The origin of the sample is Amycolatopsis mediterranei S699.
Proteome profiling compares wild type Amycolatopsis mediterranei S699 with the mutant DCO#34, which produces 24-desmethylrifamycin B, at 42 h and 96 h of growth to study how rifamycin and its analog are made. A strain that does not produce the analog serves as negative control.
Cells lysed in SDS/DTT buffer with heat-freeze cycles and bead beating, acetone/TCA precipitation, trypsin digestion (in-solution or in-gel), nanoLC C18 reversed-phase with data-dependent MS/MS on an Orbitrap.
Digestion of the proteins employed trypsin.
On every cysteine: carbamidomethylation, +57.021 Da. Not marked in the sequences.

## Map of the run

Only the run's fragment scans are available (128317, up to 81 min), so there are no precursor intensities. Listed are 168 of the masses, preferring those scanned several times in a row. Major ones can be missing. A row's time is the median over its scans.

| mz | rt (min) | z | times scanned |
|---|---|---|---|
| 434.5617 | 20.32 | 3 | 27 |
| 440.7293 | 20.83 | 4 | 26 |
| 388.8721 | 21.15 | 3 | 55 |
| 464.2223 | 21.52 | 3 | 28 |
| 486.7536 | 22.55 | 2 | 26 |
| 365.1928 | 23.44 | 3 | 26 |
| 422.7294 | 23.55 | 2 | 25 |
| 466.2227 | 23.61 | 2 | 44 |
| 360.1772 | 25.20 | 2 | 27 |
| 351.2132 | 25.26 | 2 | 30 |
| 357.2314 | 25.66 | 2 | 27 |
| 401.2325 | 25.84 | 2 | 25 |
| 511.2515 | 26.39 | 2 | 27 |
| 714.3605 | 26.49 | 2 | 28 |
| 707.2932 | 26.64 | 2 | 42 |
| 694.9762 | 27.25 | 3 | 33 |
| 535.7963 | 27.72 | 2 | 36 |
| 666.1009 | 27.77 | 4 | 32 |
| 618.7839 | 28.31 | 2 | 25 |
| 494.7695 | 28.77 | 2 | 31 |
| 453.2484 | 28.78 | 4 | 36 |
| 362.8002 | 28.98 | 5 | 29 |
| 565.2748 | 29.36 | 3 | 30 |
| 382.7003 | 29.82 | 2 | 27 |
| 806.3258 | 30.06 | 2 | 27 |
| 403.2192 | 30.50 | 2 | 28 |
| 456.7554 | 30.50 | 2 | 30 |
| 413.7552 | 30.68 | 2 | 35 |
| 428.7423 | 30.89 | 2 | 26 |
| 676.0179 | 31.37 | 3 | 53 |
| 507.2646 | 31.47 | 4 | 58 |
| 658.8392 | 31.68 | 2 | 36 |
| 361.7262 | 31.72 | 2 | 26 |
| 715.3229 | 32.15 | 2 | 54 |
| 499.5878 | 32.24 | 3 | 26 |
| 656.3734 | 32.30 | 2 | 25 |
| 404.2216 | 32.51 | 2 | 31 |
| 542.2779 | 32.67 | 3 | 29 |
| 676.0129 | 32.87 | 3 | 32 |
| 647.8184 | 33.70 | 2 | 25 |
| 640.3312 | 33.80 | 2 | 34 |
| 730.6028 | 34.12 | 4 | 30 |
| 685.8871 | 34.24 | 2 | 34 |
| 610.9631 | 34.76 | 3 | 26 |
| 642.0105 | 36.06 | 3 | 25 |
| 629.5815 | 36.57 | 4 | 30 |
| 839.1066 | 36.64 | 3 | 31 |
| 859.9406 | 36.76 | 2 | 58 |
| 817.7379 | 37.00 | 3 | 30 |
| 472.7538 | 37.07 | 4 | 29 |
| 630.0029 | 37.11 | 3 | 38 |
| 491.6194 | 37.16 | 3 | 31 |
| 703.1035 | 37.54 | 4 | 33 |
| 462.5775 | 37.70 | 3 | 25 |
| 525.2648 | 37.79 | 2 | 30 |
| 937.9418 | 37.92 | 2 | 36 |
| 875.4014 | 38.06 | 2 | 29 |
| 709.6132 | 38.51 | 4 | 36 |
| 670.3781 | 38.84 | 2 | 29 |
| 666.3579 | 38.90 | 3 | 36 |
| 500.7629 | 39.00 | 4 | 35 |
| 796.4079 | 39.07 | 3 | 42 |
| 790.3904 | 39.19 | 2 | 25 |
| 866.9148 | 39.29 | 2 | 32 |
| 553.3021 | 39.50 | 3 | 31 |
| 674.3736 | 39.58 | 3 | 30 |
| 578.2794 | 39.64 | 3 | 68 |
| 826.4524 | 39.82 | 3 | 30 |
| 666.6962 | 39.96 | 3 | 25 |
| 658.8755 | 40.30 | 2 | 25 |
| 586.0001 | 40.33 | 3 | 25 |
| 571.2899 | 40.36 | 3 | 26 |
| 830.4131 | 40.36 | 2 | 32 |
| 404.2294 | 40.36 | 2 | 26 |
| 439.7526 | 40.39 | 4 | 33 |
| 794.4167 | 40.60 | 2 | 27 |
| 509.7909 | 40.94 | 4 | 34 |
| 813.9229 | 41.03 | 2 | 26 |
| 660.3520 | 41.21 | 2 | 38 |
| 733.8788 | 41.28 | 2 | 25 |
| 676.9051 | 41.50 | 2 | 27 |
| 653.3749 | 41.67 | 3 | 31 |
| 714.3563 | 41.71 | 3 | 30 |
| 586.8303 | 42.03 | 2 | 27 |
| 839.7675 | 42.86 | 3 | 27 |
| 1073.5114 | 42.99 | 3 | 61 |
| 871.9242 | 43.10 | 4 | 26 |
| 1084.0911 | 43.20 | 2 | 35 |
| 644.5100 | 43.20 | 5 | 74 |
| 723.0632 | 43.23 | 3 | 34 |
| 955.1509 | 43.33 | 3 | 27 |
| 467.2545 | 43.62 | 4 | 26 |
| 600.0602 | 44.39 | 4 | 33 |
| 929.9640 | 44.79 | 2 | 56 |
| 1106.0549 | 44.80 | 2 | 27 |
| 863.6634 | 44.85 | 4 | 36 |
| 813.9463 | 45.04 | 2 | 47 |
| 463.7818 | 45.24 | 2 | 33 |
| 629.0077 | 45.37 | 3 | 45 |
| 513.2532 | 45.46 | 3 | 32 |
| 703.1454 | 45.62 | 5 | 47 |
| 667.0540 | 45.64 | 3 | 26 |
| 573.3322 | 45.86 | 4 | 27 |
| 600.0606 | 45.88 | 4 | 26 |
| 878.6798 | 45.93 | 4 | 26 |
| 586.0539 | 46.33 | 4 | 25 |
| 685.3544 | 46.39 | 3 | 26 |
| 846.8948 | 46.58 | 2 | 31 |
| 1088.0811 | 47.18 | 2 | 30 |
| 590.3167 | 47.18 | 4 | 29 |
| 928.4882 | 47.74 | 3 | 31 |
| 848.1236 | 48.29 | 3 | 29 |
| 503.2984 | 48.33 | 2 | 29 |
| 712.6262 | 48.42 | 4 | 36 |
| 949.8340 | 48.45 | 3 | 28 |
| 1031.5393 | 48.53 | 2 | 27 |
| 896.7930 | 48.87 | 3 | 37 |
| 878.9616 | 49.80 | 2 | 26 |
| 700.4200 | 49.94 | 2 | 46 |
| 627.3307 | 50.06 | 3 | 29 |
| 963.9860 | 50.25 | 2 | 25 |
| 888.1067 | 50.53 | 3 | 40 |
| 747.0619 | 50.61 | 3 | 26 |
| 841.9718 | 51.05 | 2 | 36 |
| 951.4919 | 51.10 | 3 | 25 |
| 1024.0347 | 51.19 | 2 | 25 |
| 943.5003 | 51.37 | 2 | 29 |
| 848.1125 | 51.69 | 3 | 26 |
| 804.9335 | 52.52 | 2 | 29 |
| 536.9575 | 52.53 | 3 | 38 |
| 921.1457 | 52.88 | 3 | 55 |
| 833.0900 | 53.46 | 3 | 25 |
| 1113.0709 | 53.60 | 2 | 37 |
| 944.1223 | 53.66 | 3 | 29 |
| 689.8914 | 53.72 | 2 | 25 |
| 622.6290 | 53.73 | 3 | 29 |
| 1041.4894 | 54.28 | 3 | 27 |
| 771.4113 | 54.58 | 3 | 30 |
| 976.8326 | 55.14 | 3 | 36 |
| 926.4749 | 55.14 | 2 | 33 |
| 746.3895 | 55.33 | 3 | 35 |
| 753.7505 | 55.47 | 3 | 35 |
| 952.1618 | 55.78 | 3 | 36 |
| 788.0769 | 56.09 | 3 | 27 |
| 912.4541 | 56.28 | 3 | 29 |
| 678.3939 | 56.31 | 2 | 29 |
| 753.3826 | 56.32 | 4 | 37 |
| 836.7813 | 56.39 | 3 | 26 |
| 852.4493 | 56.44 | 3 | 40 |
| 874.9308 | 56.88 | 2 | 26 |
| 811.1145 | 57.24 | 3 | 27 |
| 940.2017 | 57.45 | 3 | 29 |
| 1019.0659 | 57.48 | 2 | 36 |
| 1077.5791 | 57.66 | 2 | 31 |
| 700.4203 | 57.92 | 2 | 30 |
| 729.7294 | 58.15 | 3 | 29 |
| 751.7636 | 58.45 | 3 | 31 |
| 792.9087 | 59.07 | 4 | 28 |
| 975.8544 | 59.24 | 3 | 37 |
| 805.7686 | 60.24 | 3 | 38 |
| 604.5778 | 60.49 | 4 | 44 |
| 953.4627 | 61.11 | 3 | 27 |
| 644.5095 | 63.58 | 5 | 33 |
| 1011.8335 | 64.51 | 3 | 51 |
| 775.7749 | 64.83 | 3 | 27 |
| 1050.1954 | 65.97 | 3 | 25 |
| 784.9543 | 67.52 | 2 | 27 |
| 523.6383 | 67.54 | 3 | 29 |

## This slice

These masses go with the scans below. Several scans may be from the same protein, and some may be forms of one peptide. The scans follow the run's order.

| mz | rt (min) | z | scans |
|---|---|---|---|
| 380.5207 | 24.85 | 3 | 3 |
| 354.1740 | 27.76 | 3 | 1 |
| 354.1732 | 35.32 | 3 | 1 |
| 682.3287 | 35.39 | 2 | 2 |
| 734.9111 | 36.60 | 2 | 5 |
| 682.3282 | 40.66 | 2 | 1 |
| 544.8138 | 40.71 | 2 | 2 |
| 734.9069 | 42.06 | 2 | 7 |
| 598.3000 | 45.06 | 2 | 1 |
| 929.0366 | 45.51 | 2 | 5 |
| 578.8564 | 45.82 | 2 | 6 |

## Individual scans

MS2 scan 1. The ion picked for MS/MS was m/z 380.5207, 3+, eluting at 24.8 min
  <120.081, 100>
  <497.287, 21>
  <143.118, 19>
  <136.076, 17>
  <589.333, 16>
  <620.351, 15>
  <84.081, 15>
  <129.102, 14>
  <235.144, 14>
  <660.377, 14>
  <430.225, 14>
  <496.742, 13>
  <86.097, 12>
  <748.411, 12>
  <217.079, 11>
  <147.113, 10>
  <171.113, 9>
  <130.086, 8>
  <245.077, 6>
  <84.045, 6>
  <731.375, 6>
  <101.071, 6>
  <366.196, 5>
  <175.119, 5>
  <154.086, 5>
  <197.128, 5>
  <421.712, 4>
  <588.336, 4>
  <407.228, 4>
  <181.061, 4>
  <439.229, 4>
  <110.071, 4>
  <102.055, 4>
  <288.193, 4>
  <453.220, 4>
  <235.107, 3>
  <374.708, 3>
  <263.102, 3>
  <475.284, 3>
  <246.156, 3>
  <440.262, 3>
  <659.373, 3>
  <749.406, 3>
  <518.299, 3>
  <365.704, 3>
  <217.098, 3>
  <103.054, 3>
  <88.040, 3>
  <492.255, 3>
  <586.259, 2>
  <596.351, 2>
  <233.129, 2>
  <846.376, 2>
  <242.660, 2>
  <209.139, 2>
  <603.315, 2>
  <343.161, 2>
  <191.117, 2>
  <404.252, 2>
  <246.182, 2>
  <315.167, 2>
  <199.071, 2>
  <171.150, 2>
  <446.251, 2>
Candidate sequences:
- FDEQGRPYK (high, 99%)
From: GMP reductase (guaB1, A0A9R0P5X9)
Fragment ions:
  <120.081, 100> "immonium F"
  <497.287, 21> "none"
  <143.118, 19> "none"
  <136.076, 17> "immonium Y"
  <589.333, 16> "none"
  <620.351, 15> "y5+"
  <84.081, 15> "immonium K-NH3"
  <129.102, 14> "y1-H2O+"
  <235.144, 14> "none"
  <660.377, 14> "none"
  <430.225, 14> "y7-H2O++"
  <496.742, 13> "y8++"
  <86.097, 12> "none"
  <748.411, 12> "y6+"
  <217.079, 11> "none"
  <147.113, 10> "y1+"
  <171.113, 9> "none"
  <130.086, 8> "y1-NH3+"
  <245.077, 6> "int(DE)"
  <84.045, 6> "immonium E-H2O"
  <731.375, 6> "none"
  <101.071, 6> "immonium Q"
  <366.196, 5> "y6-NH3++"
  <175.119, 5> "none"
  <154.086, 5> "none"
  <197.128, 5> "none"
  <421.712, 4> "none"
  <588.336, 4> "none"
  <407.228, 4> "y3+"
  <181.061, 4> "none"
  <439.229, 4> "y7++"
  <110.071, 4> "none"
  <102.055, 4> "immonium E"
  <288.193, 4> "none"
  <453.220, 4> "none"
  <235.107, 3> "a2+"
  <374.708, 3> "y6++"
  <263.102, 3> "b2+"
  <475.284, 3> "none"
  <246.156, 3> "none"
  <440.262, 3> "none"
  <659.373, 3> "none"
  <749.406, 3> "none"
  <518.299, 3> "none"
  <365.704, 3> "none"
  <217.098, 3> "none"
  <103.054, 3> "none"
  <88.040, 3> "immonium D"
  <492.255, 3> "none"
  <586.259, 2> "none"
  <596.351, 2> "none"
  <233.129, 2> "none"
  <846.376, 2> "none"
  <242.660, 2> "none"
  <209.139, 2> "none"
  <603.315, 2> "none"
  <343.161, 2> "none"
  <191.117, 2> "none"
  <404.252, 2> "none"
  <246.182, 2> "none"
  <315.167, 2> "none"
  <199.071, 2> "none"
  <171.150, 2> "none"
  <446.251, 2> "none"

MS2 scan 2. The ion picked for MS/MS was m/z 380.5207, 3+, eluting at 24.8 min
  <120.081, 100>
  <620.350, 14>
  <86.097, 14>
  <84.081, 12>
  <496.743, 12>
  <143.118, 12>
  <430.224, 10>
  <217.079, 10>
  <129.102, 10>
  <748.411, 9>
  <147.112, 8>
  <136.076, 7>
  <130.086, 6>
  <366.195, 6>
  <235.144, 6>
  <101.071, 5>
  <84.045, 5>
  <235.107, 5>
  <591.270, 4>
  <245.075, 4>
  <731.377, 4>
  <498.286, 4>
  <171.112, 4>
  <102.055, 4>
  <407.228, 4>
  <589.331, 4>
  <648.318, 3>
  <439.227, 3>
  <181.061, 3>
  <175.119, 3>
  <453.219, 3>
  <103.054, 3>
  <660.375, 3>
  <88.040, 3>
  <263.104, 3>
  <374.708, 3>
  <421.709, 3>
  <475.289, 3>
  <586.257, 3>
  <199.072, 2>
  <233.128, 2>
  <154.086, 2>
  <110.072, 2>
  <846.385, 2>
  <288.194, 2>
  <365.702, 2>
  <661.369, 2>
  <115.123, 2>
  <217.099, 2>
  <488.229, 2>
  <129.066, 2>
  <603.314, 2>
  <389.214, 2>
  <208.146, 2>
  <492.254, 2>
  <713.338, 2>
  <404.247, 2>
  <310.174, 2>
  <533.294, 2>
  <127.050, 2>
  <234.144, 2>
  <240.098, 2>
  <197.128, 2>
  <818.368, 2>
Same precursor as scan 1 and at about the same time. Recurring here: scan 1's b2+, y1+, y3+, y5+, y6+, y6++, y7++ and y8++.
Candidate sequences:
- FDEQGRPYK (high, 99%)
From: GMP reductase (guaB1, A0A9R0P5X9)
Fragment ions:
  <120.081, 100> "immonium F"
  <620.350, 14> "y5+"
  <86.097, 14> "none"
  <84.081, 12> "immonium K-NH3"
  <496.743, 12> "y8++"
  <143.118, 12> "none"
  <430.224, 10> "y7-H2O++"
  <217.079, 10> "none"
  <129.102, 10> "y1-H2O+"
  <748.411, 9> "y6+"
  <147.112, 8> "y1+"
  <136.076, 7> "immonium Y"
  <130.086, 6> "y1-NH3+"
  <366.195, 6> "y6-NH3++"
  <235.144, 6> "none"
  <101.071, 5> "immonium Q"
  <84.045, 5> "immonium E-H2O"
  <235.107, 5> "a2+"
  <591.270, 4> "none"
  <245.075, 4> "int(DE)"
  <731.377, 4> "y6-NH3+"
  <498.286, 4> "none"
  <171.112, 4> "none"
  <102.055, 4> "immonium E"
  <407.228, 4> "y3+"
  <589.331, 4> "none"
  <648.318, 3> "none"
  <439.227, 3> "y7++"
  <181.061, 3> "none"
  <175.119, 3> "none"
  <453.219, 3> "none"
  <103.054, 3> "none"
  <660.375, 3> "none"
  <88.040, 3> "immonium D"
  <263.104, 3> "b2+"
  <374.708, 3> "y6++"
  <421.709, 3> "none"
  <475.289, 3> "none"
  <586.257, 3> "none"
  <199.072, 2> "none"
  <233.128, 2> "none"
  <154.086, 2> "none"
  <110.072, 2> "none"
  <846.385, 2> "none"
  <288.194, 2> "none"
  <365.702, 2> "none"
  <661.369, 2> "none"
  <115.123, 2> "none"
  <217.099, 2> "none"
  <488.229, 2> "none"
  <129.066, 2> "none"
  <603.314, 2> "none"
  <389.214, 2> "y3-H2O+"
  <208.146, 2> "none"
  <492.254, 2> "none"
  <713.338, 2> "none"
  <404.247, 2> "none"
  <310.174, 2> "y2+"
  <533.294, 2> "none"
  <127.050, 2> "none"
  <234.144, 2> "none"
  <240.098, 2> "none"
  <197.128, 2> "none"
  <818.368, 2> "none"

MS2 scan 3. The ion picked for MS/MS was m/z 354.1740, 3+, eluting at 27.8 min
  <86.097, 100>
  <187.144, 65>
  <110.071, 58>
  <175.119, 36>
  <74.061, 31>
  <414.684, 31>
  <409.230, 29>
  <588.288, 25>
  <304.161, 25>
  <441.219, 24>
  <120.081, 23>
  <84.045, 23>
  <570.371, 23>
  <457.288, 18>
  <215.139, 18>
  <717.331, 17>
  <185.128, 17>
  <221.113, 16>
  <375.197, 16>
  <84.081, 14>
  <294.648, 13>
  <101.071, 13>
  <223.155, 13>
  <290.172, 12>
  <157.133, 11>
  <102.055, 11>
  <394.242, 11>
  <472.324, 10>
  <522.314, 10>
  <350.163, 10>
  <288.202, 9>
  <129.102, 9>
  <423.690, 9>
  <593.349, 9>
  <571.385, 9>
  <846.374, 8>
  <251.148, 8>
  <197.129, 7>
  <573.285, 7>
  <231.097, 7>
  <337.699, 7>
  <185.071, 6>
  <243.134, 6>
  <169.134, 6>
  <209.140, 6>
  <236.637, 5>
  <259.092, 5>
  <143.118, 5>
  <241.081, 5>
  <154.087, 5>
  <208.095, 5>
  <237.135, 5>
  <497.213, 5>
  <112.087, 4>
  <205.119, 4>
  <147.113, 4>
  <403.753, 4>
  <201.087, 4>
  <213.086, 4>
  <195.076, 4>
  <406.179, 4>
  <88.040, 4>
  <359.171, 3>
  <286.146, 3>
Candidate sequences:
- TLEEFHER (high, 99%)
From: GMP reductase (guaB1, A0A9R0P5X9)
Fragment ions:
  <86.097, 100> "immonium L/I"
  <187.144, 65> "a2+"
  <110.071, 58> "immonium H"
  <175.119, 36> "y1+"
  <74.061, 31> "a1+"
  <414.684, 31> "y6-H2O++"
  <409.230, 29> "none"
  <588.288, 25> "y4+"
  <304.161, 25> "y2+"
  <441.219, 24> "y3+"
  <120.081, 23> "immonium F"
  <84.045, 23> "immonium E-H2O"
  <570.371, 23> "none"
  <457.288, 18> "none"
  <215.139, 18> "b2+"
  <717.331, 17> "y5+"
  <185.128, 17> "none"
  <221.113, 16> "y3++"
  <375.197, 16> "none"
  <84.081, 14> "none"
  <294.648, 13> "y4++"
  <101.071, 13> "none"
  <223.155, 13> "none"
  <290.172, 12> "none"
  <157.133, 11> "none"
  <102.055, 11> "immonium E"
  <394.242, 11> "none"
  <472.324, 10> "none"
  <522.314, 10> "none"
  <350.163, 10> "y5-H2O++"
  <288.202, 9> "none"
  <129.102, 9> "none"
  <423.690, 9> "y6++"
  <593.349, 9> "none"
  <571.385, 9> "none"
  <846.374, 8> "y6+"
  <251.148, 8> "none"
  <197.129, 7> "b2-H2O+"
  <573.285, 7> "none"
  <231.097, 7> "int(EE-CO)"
  <337.699, 7> "none"
  <185.071, 6> "none"
  <243.134, 6> "int(LE)"
  <169.134, 6> "none"
  <209.140, 6> "none"
  <236.637, 5> "none"
  <259.092, 5> "int(EE)"
  <143.118, 5> "none"
  <241.081, 5> "int(EE-H2O)"
  <154.087, 5> "none"
  <208.095, 5> "none"
  <237.135, 5> "none"
  <497.213, 5> "none"
  <112.087, 4> "immonium R-NH3"
  <205.119, 4> "none"
  <147.113, 4> "none"
  <403.753, 4> "none"
  <201.087, 4> "none"
  <213.086, 4> "none"
  <195.076, 4> "none"
  <406.179, 4> "none"
  <88.040, 4> "none"
  <359.171, 3> "y5++"
  <286.146, 3> "none"

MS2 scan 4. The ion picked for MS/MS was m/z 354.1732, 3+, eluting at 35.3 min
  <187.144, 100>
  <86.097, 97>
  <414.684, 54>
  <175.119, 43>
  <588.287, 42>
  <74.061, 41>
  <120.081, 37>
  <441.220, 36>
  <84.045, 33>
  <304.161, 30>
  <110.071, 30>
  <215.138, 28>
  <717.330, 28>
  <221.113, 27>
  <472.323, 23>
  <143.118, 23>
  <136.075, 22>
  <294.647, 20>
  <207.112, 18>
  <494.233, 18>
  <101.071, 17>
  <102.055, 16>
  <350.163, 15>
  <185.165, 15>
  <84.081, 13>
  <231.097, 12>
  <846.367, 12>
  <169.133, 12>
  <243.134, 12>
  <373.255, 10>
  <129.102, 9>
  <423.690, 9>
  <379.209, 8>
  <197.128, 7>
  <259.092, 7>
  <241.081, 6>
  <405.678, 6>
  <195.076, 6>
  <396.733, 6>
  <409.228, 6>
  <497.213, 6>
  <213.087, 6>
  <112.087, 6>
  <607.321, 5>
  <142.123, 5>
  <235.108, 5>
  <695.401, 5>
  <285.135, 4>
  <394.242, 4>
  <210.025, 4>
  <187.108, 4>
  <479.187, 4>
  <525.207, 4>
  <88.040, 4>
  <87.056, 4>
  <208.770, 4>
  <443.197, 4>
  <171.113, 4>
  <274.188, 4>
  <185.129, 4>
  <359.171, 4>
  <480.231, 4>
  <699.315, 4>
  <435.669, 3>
The same precursor as scan 3, but 8 min later. Shared peaks include scan 3's y3+, y3++, y4+, y4++, y5+, y5++, y6+ and y6++.
Candidate sequences:
- TLEEFHER (high, 99%)
From: GMP reductase (guaB1, A0A9R0P5X9)
Fragment ions:
  <187.144, 100> "a2+"
  <86.097, 97> "immonium L/I"
  <414.684, 54> "y6-H2O++"
  <175.119, 43> "y1+"
  <588.287, 42> "y4+"
  <74.061, 41> "a1+"
  <120.081, 37> "immonium F"
  <441.220, 36> "y3+"
  <84.045, 33> "immonium E-H2O"
  <304.161, 30> "y2+"
  <110.071, 30> "immonium H"
  <215.138, 28> "b2+"
  <717.330, 28> "y5+"
  <221.113, 27> "y3++"
  <472.323, 23> "none"
  <143.118, 23> "none"
  <136.075, 22> "none"
  <294.647, 20> "y4++"
  <207.112, 18> "none"
  <494.233, 18> "none"
  <101.071, 17> "none"
  <102.055, 16> "immonium E"
  <350.163, 15> "y5-H2O++"
  <185.165, 15> "none"
  <84.081, 13> "none"
  <231.097, 12> "int(EE-CO)"
  <846.367, 12> "y6+"
  <169.133, 12> "none"
  <243.134, 12> "int(LE)"
  <373.255, 10> "none"
  <129.102, 9> "none"
  <423.690, 9> "y6++"
  <379.209, 8> "none"
  <197.128, 7> "b2-H2O+"
  <259.092, 7> "int(EE)"
  <241.081, 6> "int(EE-H2O)"
  <405.678, 6> "none"
  <195.076, 6> "none"
  <396.733, 6> "none"
  <409.228, 6> "none"
  <497.213, 6> "none"
  <213.087, 6> "none"
  <112.087, 6> "immonium R-NH3"
  <607.321, 5> "none"
  <142.123, 5> "none"
  <235.108, 5> "none"
  <695.401, 5> "none"
  <285.135, 4> "int(FH)"
  <394.242, 4> "none"
  <210.025, 4> "none"
  <187.108, 4> "none"
  <479.187, 4> "none"
  <525.207, 4> "none"
  <88.040, 4> "none"
  <87.056, 4> "none"
  <208.770, 4> "none"
  <443.197, 4> "none"
  <171.113, 4> "none"
  <274.188, 4> "none"
  <185.129, 4> "none"
  <359.171, 4> "y5++"
  <480.231, 4> "y7++"
  <699.315, 4> "y5-H2O+"
  <435.669, 3> "none"

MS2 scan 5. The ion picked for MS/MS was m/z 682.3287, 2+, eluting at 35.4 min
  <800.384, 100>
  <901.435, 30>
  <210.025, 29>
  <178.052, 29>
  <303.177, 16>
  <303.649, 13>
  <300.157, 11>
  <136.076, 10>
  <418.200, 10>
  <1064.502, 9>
Candidate sequences:
- ADIYTPAVDDAGR (fairly high, 90%)
From: GMP reductase (guaB1, A0A9R0P5X9)
Fragment ions:
  <800.384, 100> "y8+"
  <901.435, 30> "y9+"
  <210.025, 29> "none"
  <178.052, 29> "none"
  <303.177, 16> "y3+"
  <303.649, 13> "none"
  <300.157, 11> "b3+"
  <136.076, 10> "immonium Y"
  <418.200, 10> "y4+"
  <1064.502, 9> "y10+"

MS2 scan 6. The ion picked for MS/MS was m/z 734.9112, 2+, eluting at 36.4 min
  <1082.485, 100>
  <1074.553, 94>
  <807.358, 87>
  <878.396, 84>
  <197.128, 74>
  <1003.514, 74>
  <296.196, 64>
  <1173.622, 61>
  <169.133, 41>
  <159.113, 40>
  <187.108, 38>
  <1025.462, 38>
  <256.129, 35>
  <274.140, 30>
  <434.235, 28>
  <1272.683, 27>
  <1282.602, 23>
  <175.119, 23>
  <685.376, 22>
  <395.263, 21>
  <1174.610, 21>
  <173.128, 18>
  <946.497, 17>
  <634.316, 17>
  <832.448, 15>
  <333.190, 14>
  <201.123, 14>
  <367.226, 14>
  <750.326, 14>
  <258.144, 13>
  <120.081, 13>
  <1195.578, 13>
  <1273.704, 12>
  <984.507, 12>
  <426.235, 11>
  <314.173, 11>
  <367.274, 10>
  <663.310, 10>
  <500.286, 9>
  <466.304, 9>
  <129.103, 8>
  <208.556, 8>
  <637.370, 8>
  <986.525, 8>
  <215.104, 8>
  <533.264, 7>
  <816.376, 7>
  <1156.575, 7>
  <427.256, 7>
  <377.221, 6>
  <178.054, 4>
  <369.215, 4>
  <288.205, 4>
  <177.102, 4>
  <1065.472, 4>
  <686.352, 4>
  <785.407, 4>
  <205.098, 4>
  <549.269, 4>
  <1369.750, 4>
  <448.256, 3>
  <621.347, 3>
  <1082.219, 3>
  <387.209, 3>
Candidate sequences:
- VPVVAGNVVTAEGTR (high, 99%)
From: GMP reductase (guaB1, A0A9R0P5X9)
Fragment ions:
  <1082.485, 100> "none"
  <1074.553, 94> "y11+"
  <807.358, 87> "none"
  <878.396, 84> "none"
  <197.128, 74> "b2+"
  <1003.514, 74> "y10+"
  <296.196, 64> "b3+"
  <1173.622, 61> "y12+"
  <169.133, 41> "a2+"
  <159.113, 40> "none"
  <187.108, 38> "none"
  <1025.462, 38> "none"
  <256.129, 35> "none"
  <274.140, 30> "none"
  <434.235, 28> "none"
  <1272.683, 27> "y13+"
  <1282.602, 23> "none"
  <175.119, 23> "y1+"
  <685.376, 22> "y14++"
  <395.263, 21> "b4+"
  <1174.610, 21> "none"
  <173.128, 18> "int(VT-CO)"
  <946.497, 17> "y9+"
  <634.316, 17> "y6+"
  <832.448, 15> "y8+"
  <333.190, 14> "y3+"
  <201.123, 14> "int(VT)"
  <367.226, 14> "none"
  <750.326, 14> "none"
  <258.144, 13> "none"
  <120.081, 13> "none"
  <1195.578, 13> "none"
  <1273.704, 12> "none"
  <984.507, 12> "none"
  <426.235, 11> "none"
  <314.173, 11> "none"
  <367.274, 10> "none"
  <663.310, 10> "none"
  <500.286, 9> "none"
  <466.304, 9> "b5+"
  <129.103, 8> "none"
  <208.556, 8> "none"
  <637.370, 8> "b7+"
  <986.525, 8> "none"
  <215.104, 8> "none"
  <533.264, 7> "y5+"
  <816.376, 7> "none"
  <1156.575, 7> "y12-NH3+"
  <427.256, 7> "none"
  <377.221, 6> "none"
  <178.054, 4> "none"
  <369.215, 4> "none"
  <288.205, 4> "none"
  <177.102, 4> "none"
  <1065.472, 4> "none"
  <686.352, 4> "none"
  <785.407, 4> "none"
  <205.098, 4> "none"
  <549.269, 4> "none"
  <1369.750, 4> "y14+"
  <448.256, 3> "none"
  <621.347, 3> "none"
  <1082.219, 3> "none"
  <387.209, 3> "none"
Another precursor seems to contribute: SVSLGFAGSNDTGTR (2+), giving b2+ 187.108, b3+ 274.140, y4+ 434.235, y6+ 663.310, y8+ 807.358, y9+ 878.396, y10+ 1025.462, y11+ 1082.485, y13+ 1282.602

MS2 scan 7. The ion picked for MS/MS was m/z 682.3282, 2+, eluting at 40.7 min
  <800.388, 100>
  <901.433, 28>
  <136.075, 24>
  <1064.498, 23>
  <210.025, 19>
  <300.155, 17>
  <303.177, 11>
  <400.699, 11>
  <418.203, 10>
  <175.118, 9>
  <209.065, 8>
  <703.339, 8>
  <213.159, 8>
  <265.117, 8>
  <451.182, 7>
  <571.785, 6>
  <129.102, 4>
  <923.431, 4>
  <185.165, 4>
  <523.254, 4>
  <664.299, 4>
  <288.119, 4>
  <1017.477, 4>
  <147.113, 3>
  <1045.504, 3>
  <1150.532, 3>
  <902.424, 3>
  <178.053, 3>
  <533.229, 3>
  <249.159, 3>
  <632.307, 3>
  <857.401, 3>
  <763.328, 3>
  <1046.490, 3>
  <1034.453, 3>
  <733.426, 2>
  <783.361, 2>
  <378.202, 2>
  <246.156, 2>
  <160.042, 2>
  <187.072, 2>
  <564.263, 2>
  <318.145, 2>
The same precursor as scan 5, but 5 min later. Recurring here: that scan's b3+, y3+, y4+, y8+, y9+ and y10+.
Candidate sequences:
- ADIYTPAVDDAGR (high, 99%)
From: GMP reductase (guaB1, A0A9R0P5X9)
Fragment ions:
  <800.388, 100> "y8+"
  <901.433, 28> "y9+"
  <136.075, 24> "immonium Y"
  <1064.498, 23> "y10+"
  <210.025, 19> "none"
  <300.155, 17> "b3+"
  <303.177, 11> "y3+"
  <400.699, 11> "y8++"
  <418.203, 10> "y4+"
  <175.118, 9> "y1+"
  <209.065, 8> "none"
  <703.339, 8> "y7+"
  <213.159, 8> "none"
  <265.117, 8> "int(YT)"
  <451.182, 7> "none"
  <571.785, 6> "none"
  <129.102, 4> "none"
  <923.431, 4> "none"
  <185.165, 4> "none"
  <523.254, 4> "none"
  <664.299, 4> "none"
  <288.119, 4> "none"
  <1017.477, 4> "none"
  <147.113, 3> "none"
  <1045.504, 3> "none"
  <1150.532, 3> "none"
  <902.424, 3> "none"
  <178.053, 3> "none"
  <533.229, 3> "y5+"
  <249.159, 3> "none"
  <632.307, 3> "none"
  <857.401, 3> "none"
  <763.328, 3> "none"
  <1046.490, 3> "y10-H2O+"
  <1034.453, 3> "none"
  <733.426, 2> "none"
  <783.361, 2> "y8-NH3+"
  <378.202, 2> "int(IYT)"
  <246.156, 2> "none"
  <160.042, 2> "none"
  <187.072, 2> "b2+"
  <564.263, 2> "b5+"
  <318.145, 2> "none"

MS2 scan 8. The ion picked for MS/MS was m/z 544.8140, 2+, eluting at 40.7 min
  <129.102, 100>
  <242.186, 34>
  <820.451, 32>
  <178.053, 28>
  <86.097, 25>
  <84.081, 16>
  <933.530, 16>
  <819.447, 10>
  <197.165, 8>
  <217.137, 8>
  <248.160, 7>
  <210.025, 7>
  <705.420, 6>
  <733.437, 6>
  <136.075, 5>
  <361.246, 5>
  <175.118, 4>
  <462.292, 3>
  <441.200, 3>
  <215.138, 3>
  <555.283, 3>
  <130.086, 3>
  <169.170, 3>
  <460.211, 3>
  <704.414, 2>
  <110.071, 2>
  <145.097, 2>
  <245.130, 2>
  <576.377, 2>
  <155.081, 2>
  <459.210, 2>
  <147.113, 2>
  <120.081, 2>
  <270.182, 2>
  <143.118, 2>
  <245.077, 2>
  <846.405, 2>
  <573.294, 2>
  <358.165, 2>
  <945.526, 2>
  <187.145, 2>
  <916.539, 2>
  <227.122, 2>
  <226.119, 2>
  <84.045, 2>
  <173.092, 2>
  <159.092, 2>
Candidate sequences: unknown

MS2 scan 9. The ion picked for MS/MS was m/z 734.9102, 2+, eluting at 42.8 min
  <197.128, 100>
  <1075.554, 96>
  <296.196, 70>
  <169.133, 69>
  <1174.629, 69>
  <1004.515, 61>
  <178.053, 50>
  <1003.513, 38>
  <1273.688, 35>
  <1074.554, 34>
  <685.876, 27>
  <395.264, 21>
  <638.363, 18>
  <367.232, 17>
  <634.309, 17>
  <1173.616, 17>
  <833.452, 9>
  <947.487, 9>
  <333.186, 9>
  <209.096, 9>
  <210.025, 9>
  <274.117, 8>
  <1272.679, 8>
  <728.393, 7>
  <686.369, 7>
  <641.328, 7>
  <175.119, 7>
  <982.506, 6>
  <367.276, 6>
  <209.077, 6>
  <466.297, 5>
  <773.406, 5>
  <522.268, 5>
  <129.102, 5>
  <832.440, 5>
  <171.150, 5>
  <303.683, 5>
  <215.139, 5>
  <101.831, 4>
Same precursor as scan 6, but 6 min later. The peaks in common include that scan's y1+, y3+, y6+, y8+, y10+, y11+, y12+ and y13+.
Candidate sequences:
- VPVVAGNVVTAEGTR (high, 99%)
From: GMP reductase (guaB1, A0A9R0P5X9)
Fragment ions:
  <197.128, 100> "b2+"
  <1075.554, 96> "none"
  <296.196, 70> "b3+"
  <169.133, 69> "a2+"
  <1174.629, 69> "none"
  <1004.515, 61> "none"
  <178.053, 50> "none"
  <1003.513, 38> "y10+"
  <1273.688, 35> "none"
  <1074.554, 34> "y11+"
  <685.876, 27> "none"
  <395.264, 21> "b4+"
  <638.363, 18> "none"
  <367.232, 17> "int(PVVA)"
  <634.309, 17> "y6+"
  <1173.616, 17> "y12+"
  <833.452, 9> "none"
  <947.487, 9> "none"
  <333.186, 9> "y3+"
  <209.096, 9> "none"
  <210.025, 9> "none"
  <274.117, 8> "none"
  <1272.679, 8> "y13+"
  <728.393, 7> "none"
  <686.369, 7> "none"
  <641.328, 7> "none"
  <175.119, 7> "y1+"
  <982.506, 6> "none"
  <367.276, 6> "none"
  <209.077, 6> "none"
  <466.297, 5> "b5+"
  <773.406, 5> "none"
  <522.268, 5> "none"
  <129.102, 5> "none"
  <832.440, 5> "y8+"
  <171.150, 5> "none"
  <303.683, 5> "none"
  <215.139, 5> "none"
  <101.831, 4> "none"

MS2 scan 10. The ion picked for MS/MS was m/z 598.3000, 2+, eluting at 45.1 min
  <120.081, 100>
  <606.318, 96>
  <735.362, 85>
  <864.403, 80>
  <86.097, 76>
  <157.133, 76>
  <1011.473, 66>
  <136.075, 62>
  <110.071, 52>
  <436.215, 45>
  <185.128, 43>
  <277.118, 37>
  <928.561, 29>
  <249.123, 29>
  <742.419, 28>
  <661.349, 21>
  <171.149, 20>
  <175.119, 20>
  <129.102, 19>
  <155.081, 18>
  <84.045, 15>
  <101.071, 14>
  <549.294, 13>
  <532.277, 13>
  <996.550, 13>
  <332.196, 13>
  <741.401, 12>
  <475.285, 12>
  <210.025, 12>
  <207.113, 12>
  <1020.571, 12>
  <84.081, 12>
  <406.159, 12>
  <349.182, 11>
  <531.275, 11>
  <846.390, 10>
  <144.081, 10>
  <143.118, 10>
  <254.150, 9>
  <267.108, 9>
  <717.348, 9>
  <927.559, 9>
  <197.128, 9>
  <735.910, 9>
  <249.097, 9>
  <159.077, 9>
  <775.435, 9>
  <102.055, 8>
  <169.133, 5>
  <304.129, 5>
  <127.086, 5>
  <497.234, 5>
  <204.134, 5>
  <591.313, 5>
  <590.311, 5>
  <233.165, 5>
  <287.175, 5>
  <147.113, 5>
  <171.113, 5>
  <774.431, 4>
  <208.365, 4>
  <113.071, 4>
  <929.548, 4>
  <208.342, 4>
Candidate sequences:
- ALFEEGISSSR (high, 99%)
From: GMP reductase (guaB1, A0A9R0P5X9)
Fragment ions:
  <120.081, 100> "immonium F"
  <606.318, 96> "y6+"
  <735.362, 85> "y7+"
  <864.403, 80> "y8+"
  <86.097, 76> "immonium L/I"
  <157.133, 76> "a2+"
  <1011.473, 66> "y9+"
  <136.075, 62> "none"
  <110.071, 52> "none"
  <436.215, 45> "y4+"
  <185.128, 43> "b2+"
  <277.118, 37> "int(FE)"
  <928.561, 29> "none"
  <249.123, 29> "int(FE-CO)"
  <742.419, 28> "none"
  <661.349, 21> "none"
  <171.149, 20> "none"
  <175.119, 20> "y1+"
  <129.102, 19> "none"
  <155.081, 18> "none"
  <84.045, 15> "immonium E-H2O"
  <101.071, 14> "none"
  <549.294, 13> "y5+"
  <532.277, 13> "y5-NH3+"
  <996.550, 13> "none"
  <332.196, 13> "b3+"
  <741.401, 12> "none"
  <475.285, 12> "none"
  <210.025, 12> "none"
  <207.113, 12> "none"
  <1020.571, 12> "none"
  <84.081, 12> "none"
  <406.159, 12> "int(FEE)"
  <349.182, 11> "y3+"
  <531.275, 11> "none"
  <846.390, 10> "y8-H2O+"
  <144.081, 10> "none"
  <143.118, 10> "int(GI-CO)"
  <254.150, 9> "none"
  <267.108, 9> "none"
  <717.348, 9> "y7-H2O+"
  <927.559, 9> "none"
  <197.128, 9> "none"
  <735.910, 9> "none"
  <249.097, 9> "none"
  <159.077, 9> "none"
  <775.435, 9> "none"
  <102.055, 8> "immonium E"
  <169.133, 5> "none"
  <304.129, 5> "none"
  <127.086, 5> "none"
  <497.234, 5> "y9-H2O++"
  <204.134, 5> "none"
  <591.313, 5> "none"
  <590.311, 5> "none"
  <233.165, 5> "none"
  <287.175, 5> "none"
  <147.113, 5> "none"
  <171.113, 5> "int(GI)"
  <774.431, 4> "none"
  <208.365, 4> "none"
  <113.071, 4> "none"
  <929.548, 4> "none"
  <208.342, 4> "none"

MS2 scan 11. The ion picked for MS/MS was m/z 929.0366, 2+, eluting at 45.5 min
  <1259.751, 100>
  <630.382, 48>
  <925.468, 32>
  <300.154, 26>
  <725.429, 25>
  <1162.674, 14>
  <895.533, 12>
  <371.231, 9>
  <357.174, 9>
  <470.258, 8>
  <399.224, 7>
Candidate sequences:
- LADVAQPPAVAVPLATPAR (fairly high, 90%)
From: GMP reductase (guaB1, A0A9R0P5X9)
Fragment ions:
  <1259.751, 100> "y13+"
  <630.382, 48> "y13++"
  <925.468, 32> "none"
  <300.154, 26> "b3+"
  <725.429, 25> "y7+"
  <1162.674, 14> "y12+"
  <895.533, 12> "y9+"
  <371.231, 9> "a4+"
  <357.174, 9> "int(ADVA)"
  <470.258, 8> "b5+"
  <399.224, 7> "b4+"

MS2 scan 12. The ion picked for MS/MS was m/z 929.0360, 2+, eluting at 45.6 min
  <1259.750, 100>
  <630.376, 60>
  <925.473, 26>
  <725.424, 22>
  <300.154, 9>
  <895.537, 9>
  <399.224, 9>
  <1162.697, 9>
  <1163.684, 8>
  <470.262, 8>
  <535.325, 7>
Same precursor as scan 11 and at about the same time. Shared peaks include that scan's b3+, b4+, b5+, y7+, y9+, y12+, y13+ and y13++.
Candidate sequences:
- LADVAQPPAVAVPLATPAR (fairly high, 90%)
From: GMP reductase (guaB1, A0A9R0P5X9)
Fragment ions:
  <1259.750, 100> "y13+"
  <630.376, 60> "y13++"
  <925.473, 26> "none"
  <725.424, 22> "y7+"
  <300.154, 9> "b3+"
  <895.537, 9> "y9+"
  <399.224, 9> "b4+"
  <1162.697, 9> "y12+"
  <1163.684, 8> "none"
  <470.262, 8> "b5+"
  <535.325, 7> "int(PPAVAV)"

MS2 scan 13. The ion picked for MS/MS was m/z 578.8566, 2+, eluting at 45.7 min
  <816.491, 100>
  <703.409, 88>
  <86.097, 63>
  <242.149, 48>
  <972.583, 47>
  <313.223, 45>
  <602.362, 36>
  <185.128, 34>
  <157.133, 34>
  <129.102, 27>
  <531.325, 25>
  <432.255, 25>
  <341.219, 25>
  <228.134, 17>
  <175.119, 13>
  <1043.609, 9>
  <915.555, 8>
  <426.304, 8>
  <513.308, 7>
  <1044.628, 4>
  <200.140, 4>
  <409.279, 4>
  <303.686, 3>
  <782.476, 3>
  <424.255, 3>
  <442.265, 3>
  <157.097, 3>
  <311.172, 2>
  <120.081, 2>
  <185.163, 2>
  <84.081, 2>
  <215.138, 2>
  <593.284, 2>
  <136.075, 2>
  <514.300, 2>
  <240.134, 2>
Candidate sequences:
- LAGVLTAVGSLR (high, 99%)
From: GMP reductase (guaB1, A0A9R0P5X9)
Fragment ions:
  <816.491, 100> "y8+"
  <703.409, 88> "y7+"
  <86.097, 63> "immonium L/I"
  <242.149, 48> "b3+"
  <972.583, 47> "y10+"
  <313.223, 45> "a4+"
  <602.362, 36> "y6+"
  <185.128, 34> "b2+"
  <157.133, 34> "a2+"
  <129.102, 27> "int(GV-CO)"
  <531.325, 25> "y5+"
  <432.255, 25> "y4+"
  <341.219, 25> "b4+"
  <228.134, 17> "int(AGV)"
  <175.119, 13> "y1+"
  <1043.609, 9> "y11+"
  <915.555, 8> "y9+"
  <426.304, 8> "none"
  <513.308, 7> "y5-H2O+"
  <1044.628, 4> "none"
  <200.140, 4> "none"
  <409.279, 4> "none"
  <303.686, 3> "none"
  <782.476, 3> "b9+"
  <424.255, 3> "none"
  <442.265, 3> "none"
  <157.097, 3> "int(GV)"
  <311.172, 2> "none"
  <120.081, 2> "none"
  <185.163, 2> "none"
  <84.081, 2> "none"
  <215.138, 2> "int(LT)"
  <593.284, 2> "none"
  <136.075, 2> "none"
  <514.300, 2> "y5-NH3+"
  <240.134, 2> "none"

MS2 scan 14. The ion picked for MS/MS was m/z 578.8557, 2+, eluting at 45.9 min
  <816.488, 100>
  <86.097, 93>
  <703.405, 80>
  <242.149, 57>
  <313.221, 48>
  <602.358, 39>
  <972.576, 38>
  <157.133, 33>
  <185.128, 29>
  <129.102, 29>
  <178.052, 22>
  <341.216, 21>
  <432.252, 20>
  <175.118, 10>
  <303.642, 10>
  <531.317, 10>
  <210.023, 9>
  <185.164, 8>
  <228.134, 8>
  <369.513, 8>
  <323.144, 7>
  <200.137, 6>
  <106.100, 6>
Same precursor as scan 13 and at about the same time. Shared peaks include scan 13's b4+, y1+, y4+, y5+, y6+, y7+, y8+ and y10+.
Candidate sequences:
- LAGVLTAVGSLR (high, 99%)
From: GMP reductase (guaB1, A0A9R0P5X9)
Fragment ions:
  <816.488, 100> "y8+"
  <86.097, 93> "immonium L/I"
  <703.405, 80> "y7+"
  <242.149, 57> "b3+"
  <313.221, 48> "a4+"
  <602.358, 39> "y6+"
  <972.576, 38> "y10+"
  <157.133, 33> "a2+"
  <185.128, 29> "b2+"
  <129.102, 29> "none"
  <178.052, 22> "none"
  <341.216, 21> "b4+"
  <432.252, 20> "y4+"
  <175.118, 10> "y1+"
  <303.642, 10> "none"
  <531.317, 10> "y5+"
  <210.023, 9> "none"
  <185.164, 8> "none"
  <228.134, 8> "int(AGV)"
  <369.513, 8> "none"
  <323.144, 7> "none"
  <200.137, 6> "none"
  <106.100, 6> "none"

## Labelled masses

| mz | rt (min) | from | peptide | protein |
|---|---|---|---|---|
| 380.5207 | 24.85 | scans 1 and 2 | FDEQGRPYK | guaB1 |
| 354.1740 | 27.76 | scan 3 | TLEEFHER | guaB1 |
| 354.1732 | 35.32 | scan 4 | TLEEFHER | guaB1 |
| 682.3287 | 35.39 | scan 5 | ADIYTPAVDDAGR | guaB1 |
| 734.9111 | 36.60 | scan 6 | VPVVAGNVVTAEGTR | guaB1 |
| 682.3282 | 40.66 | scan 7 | ADIYTPAVDDAGR | guaB1 |
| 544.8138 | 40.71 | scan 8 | no label | - |
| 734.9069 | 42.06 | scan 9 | VPVVAGNVVTAEGTR | guaB1 |
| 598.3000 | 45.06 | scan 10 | ALFEEGISSSR | guaB1 |
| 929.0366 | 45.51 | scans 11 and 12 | LADVAQPPAVAVPLATPAR | guaB1 |
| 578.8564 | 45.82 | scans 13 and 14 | LAGVLTAVGSLR | guaB1 |

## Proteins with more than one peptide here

- Scans 1, 2, 3, 4, 5, 6, 7, 9, 10, 11, 12, 13 and 14: 7 peptides of GMP reductase (guaB1, A0A9R0P5X9). These scans cover residues 150-168, 191-215, 269-283, 374-382, 409-419 and 451-458 of its 479 residues.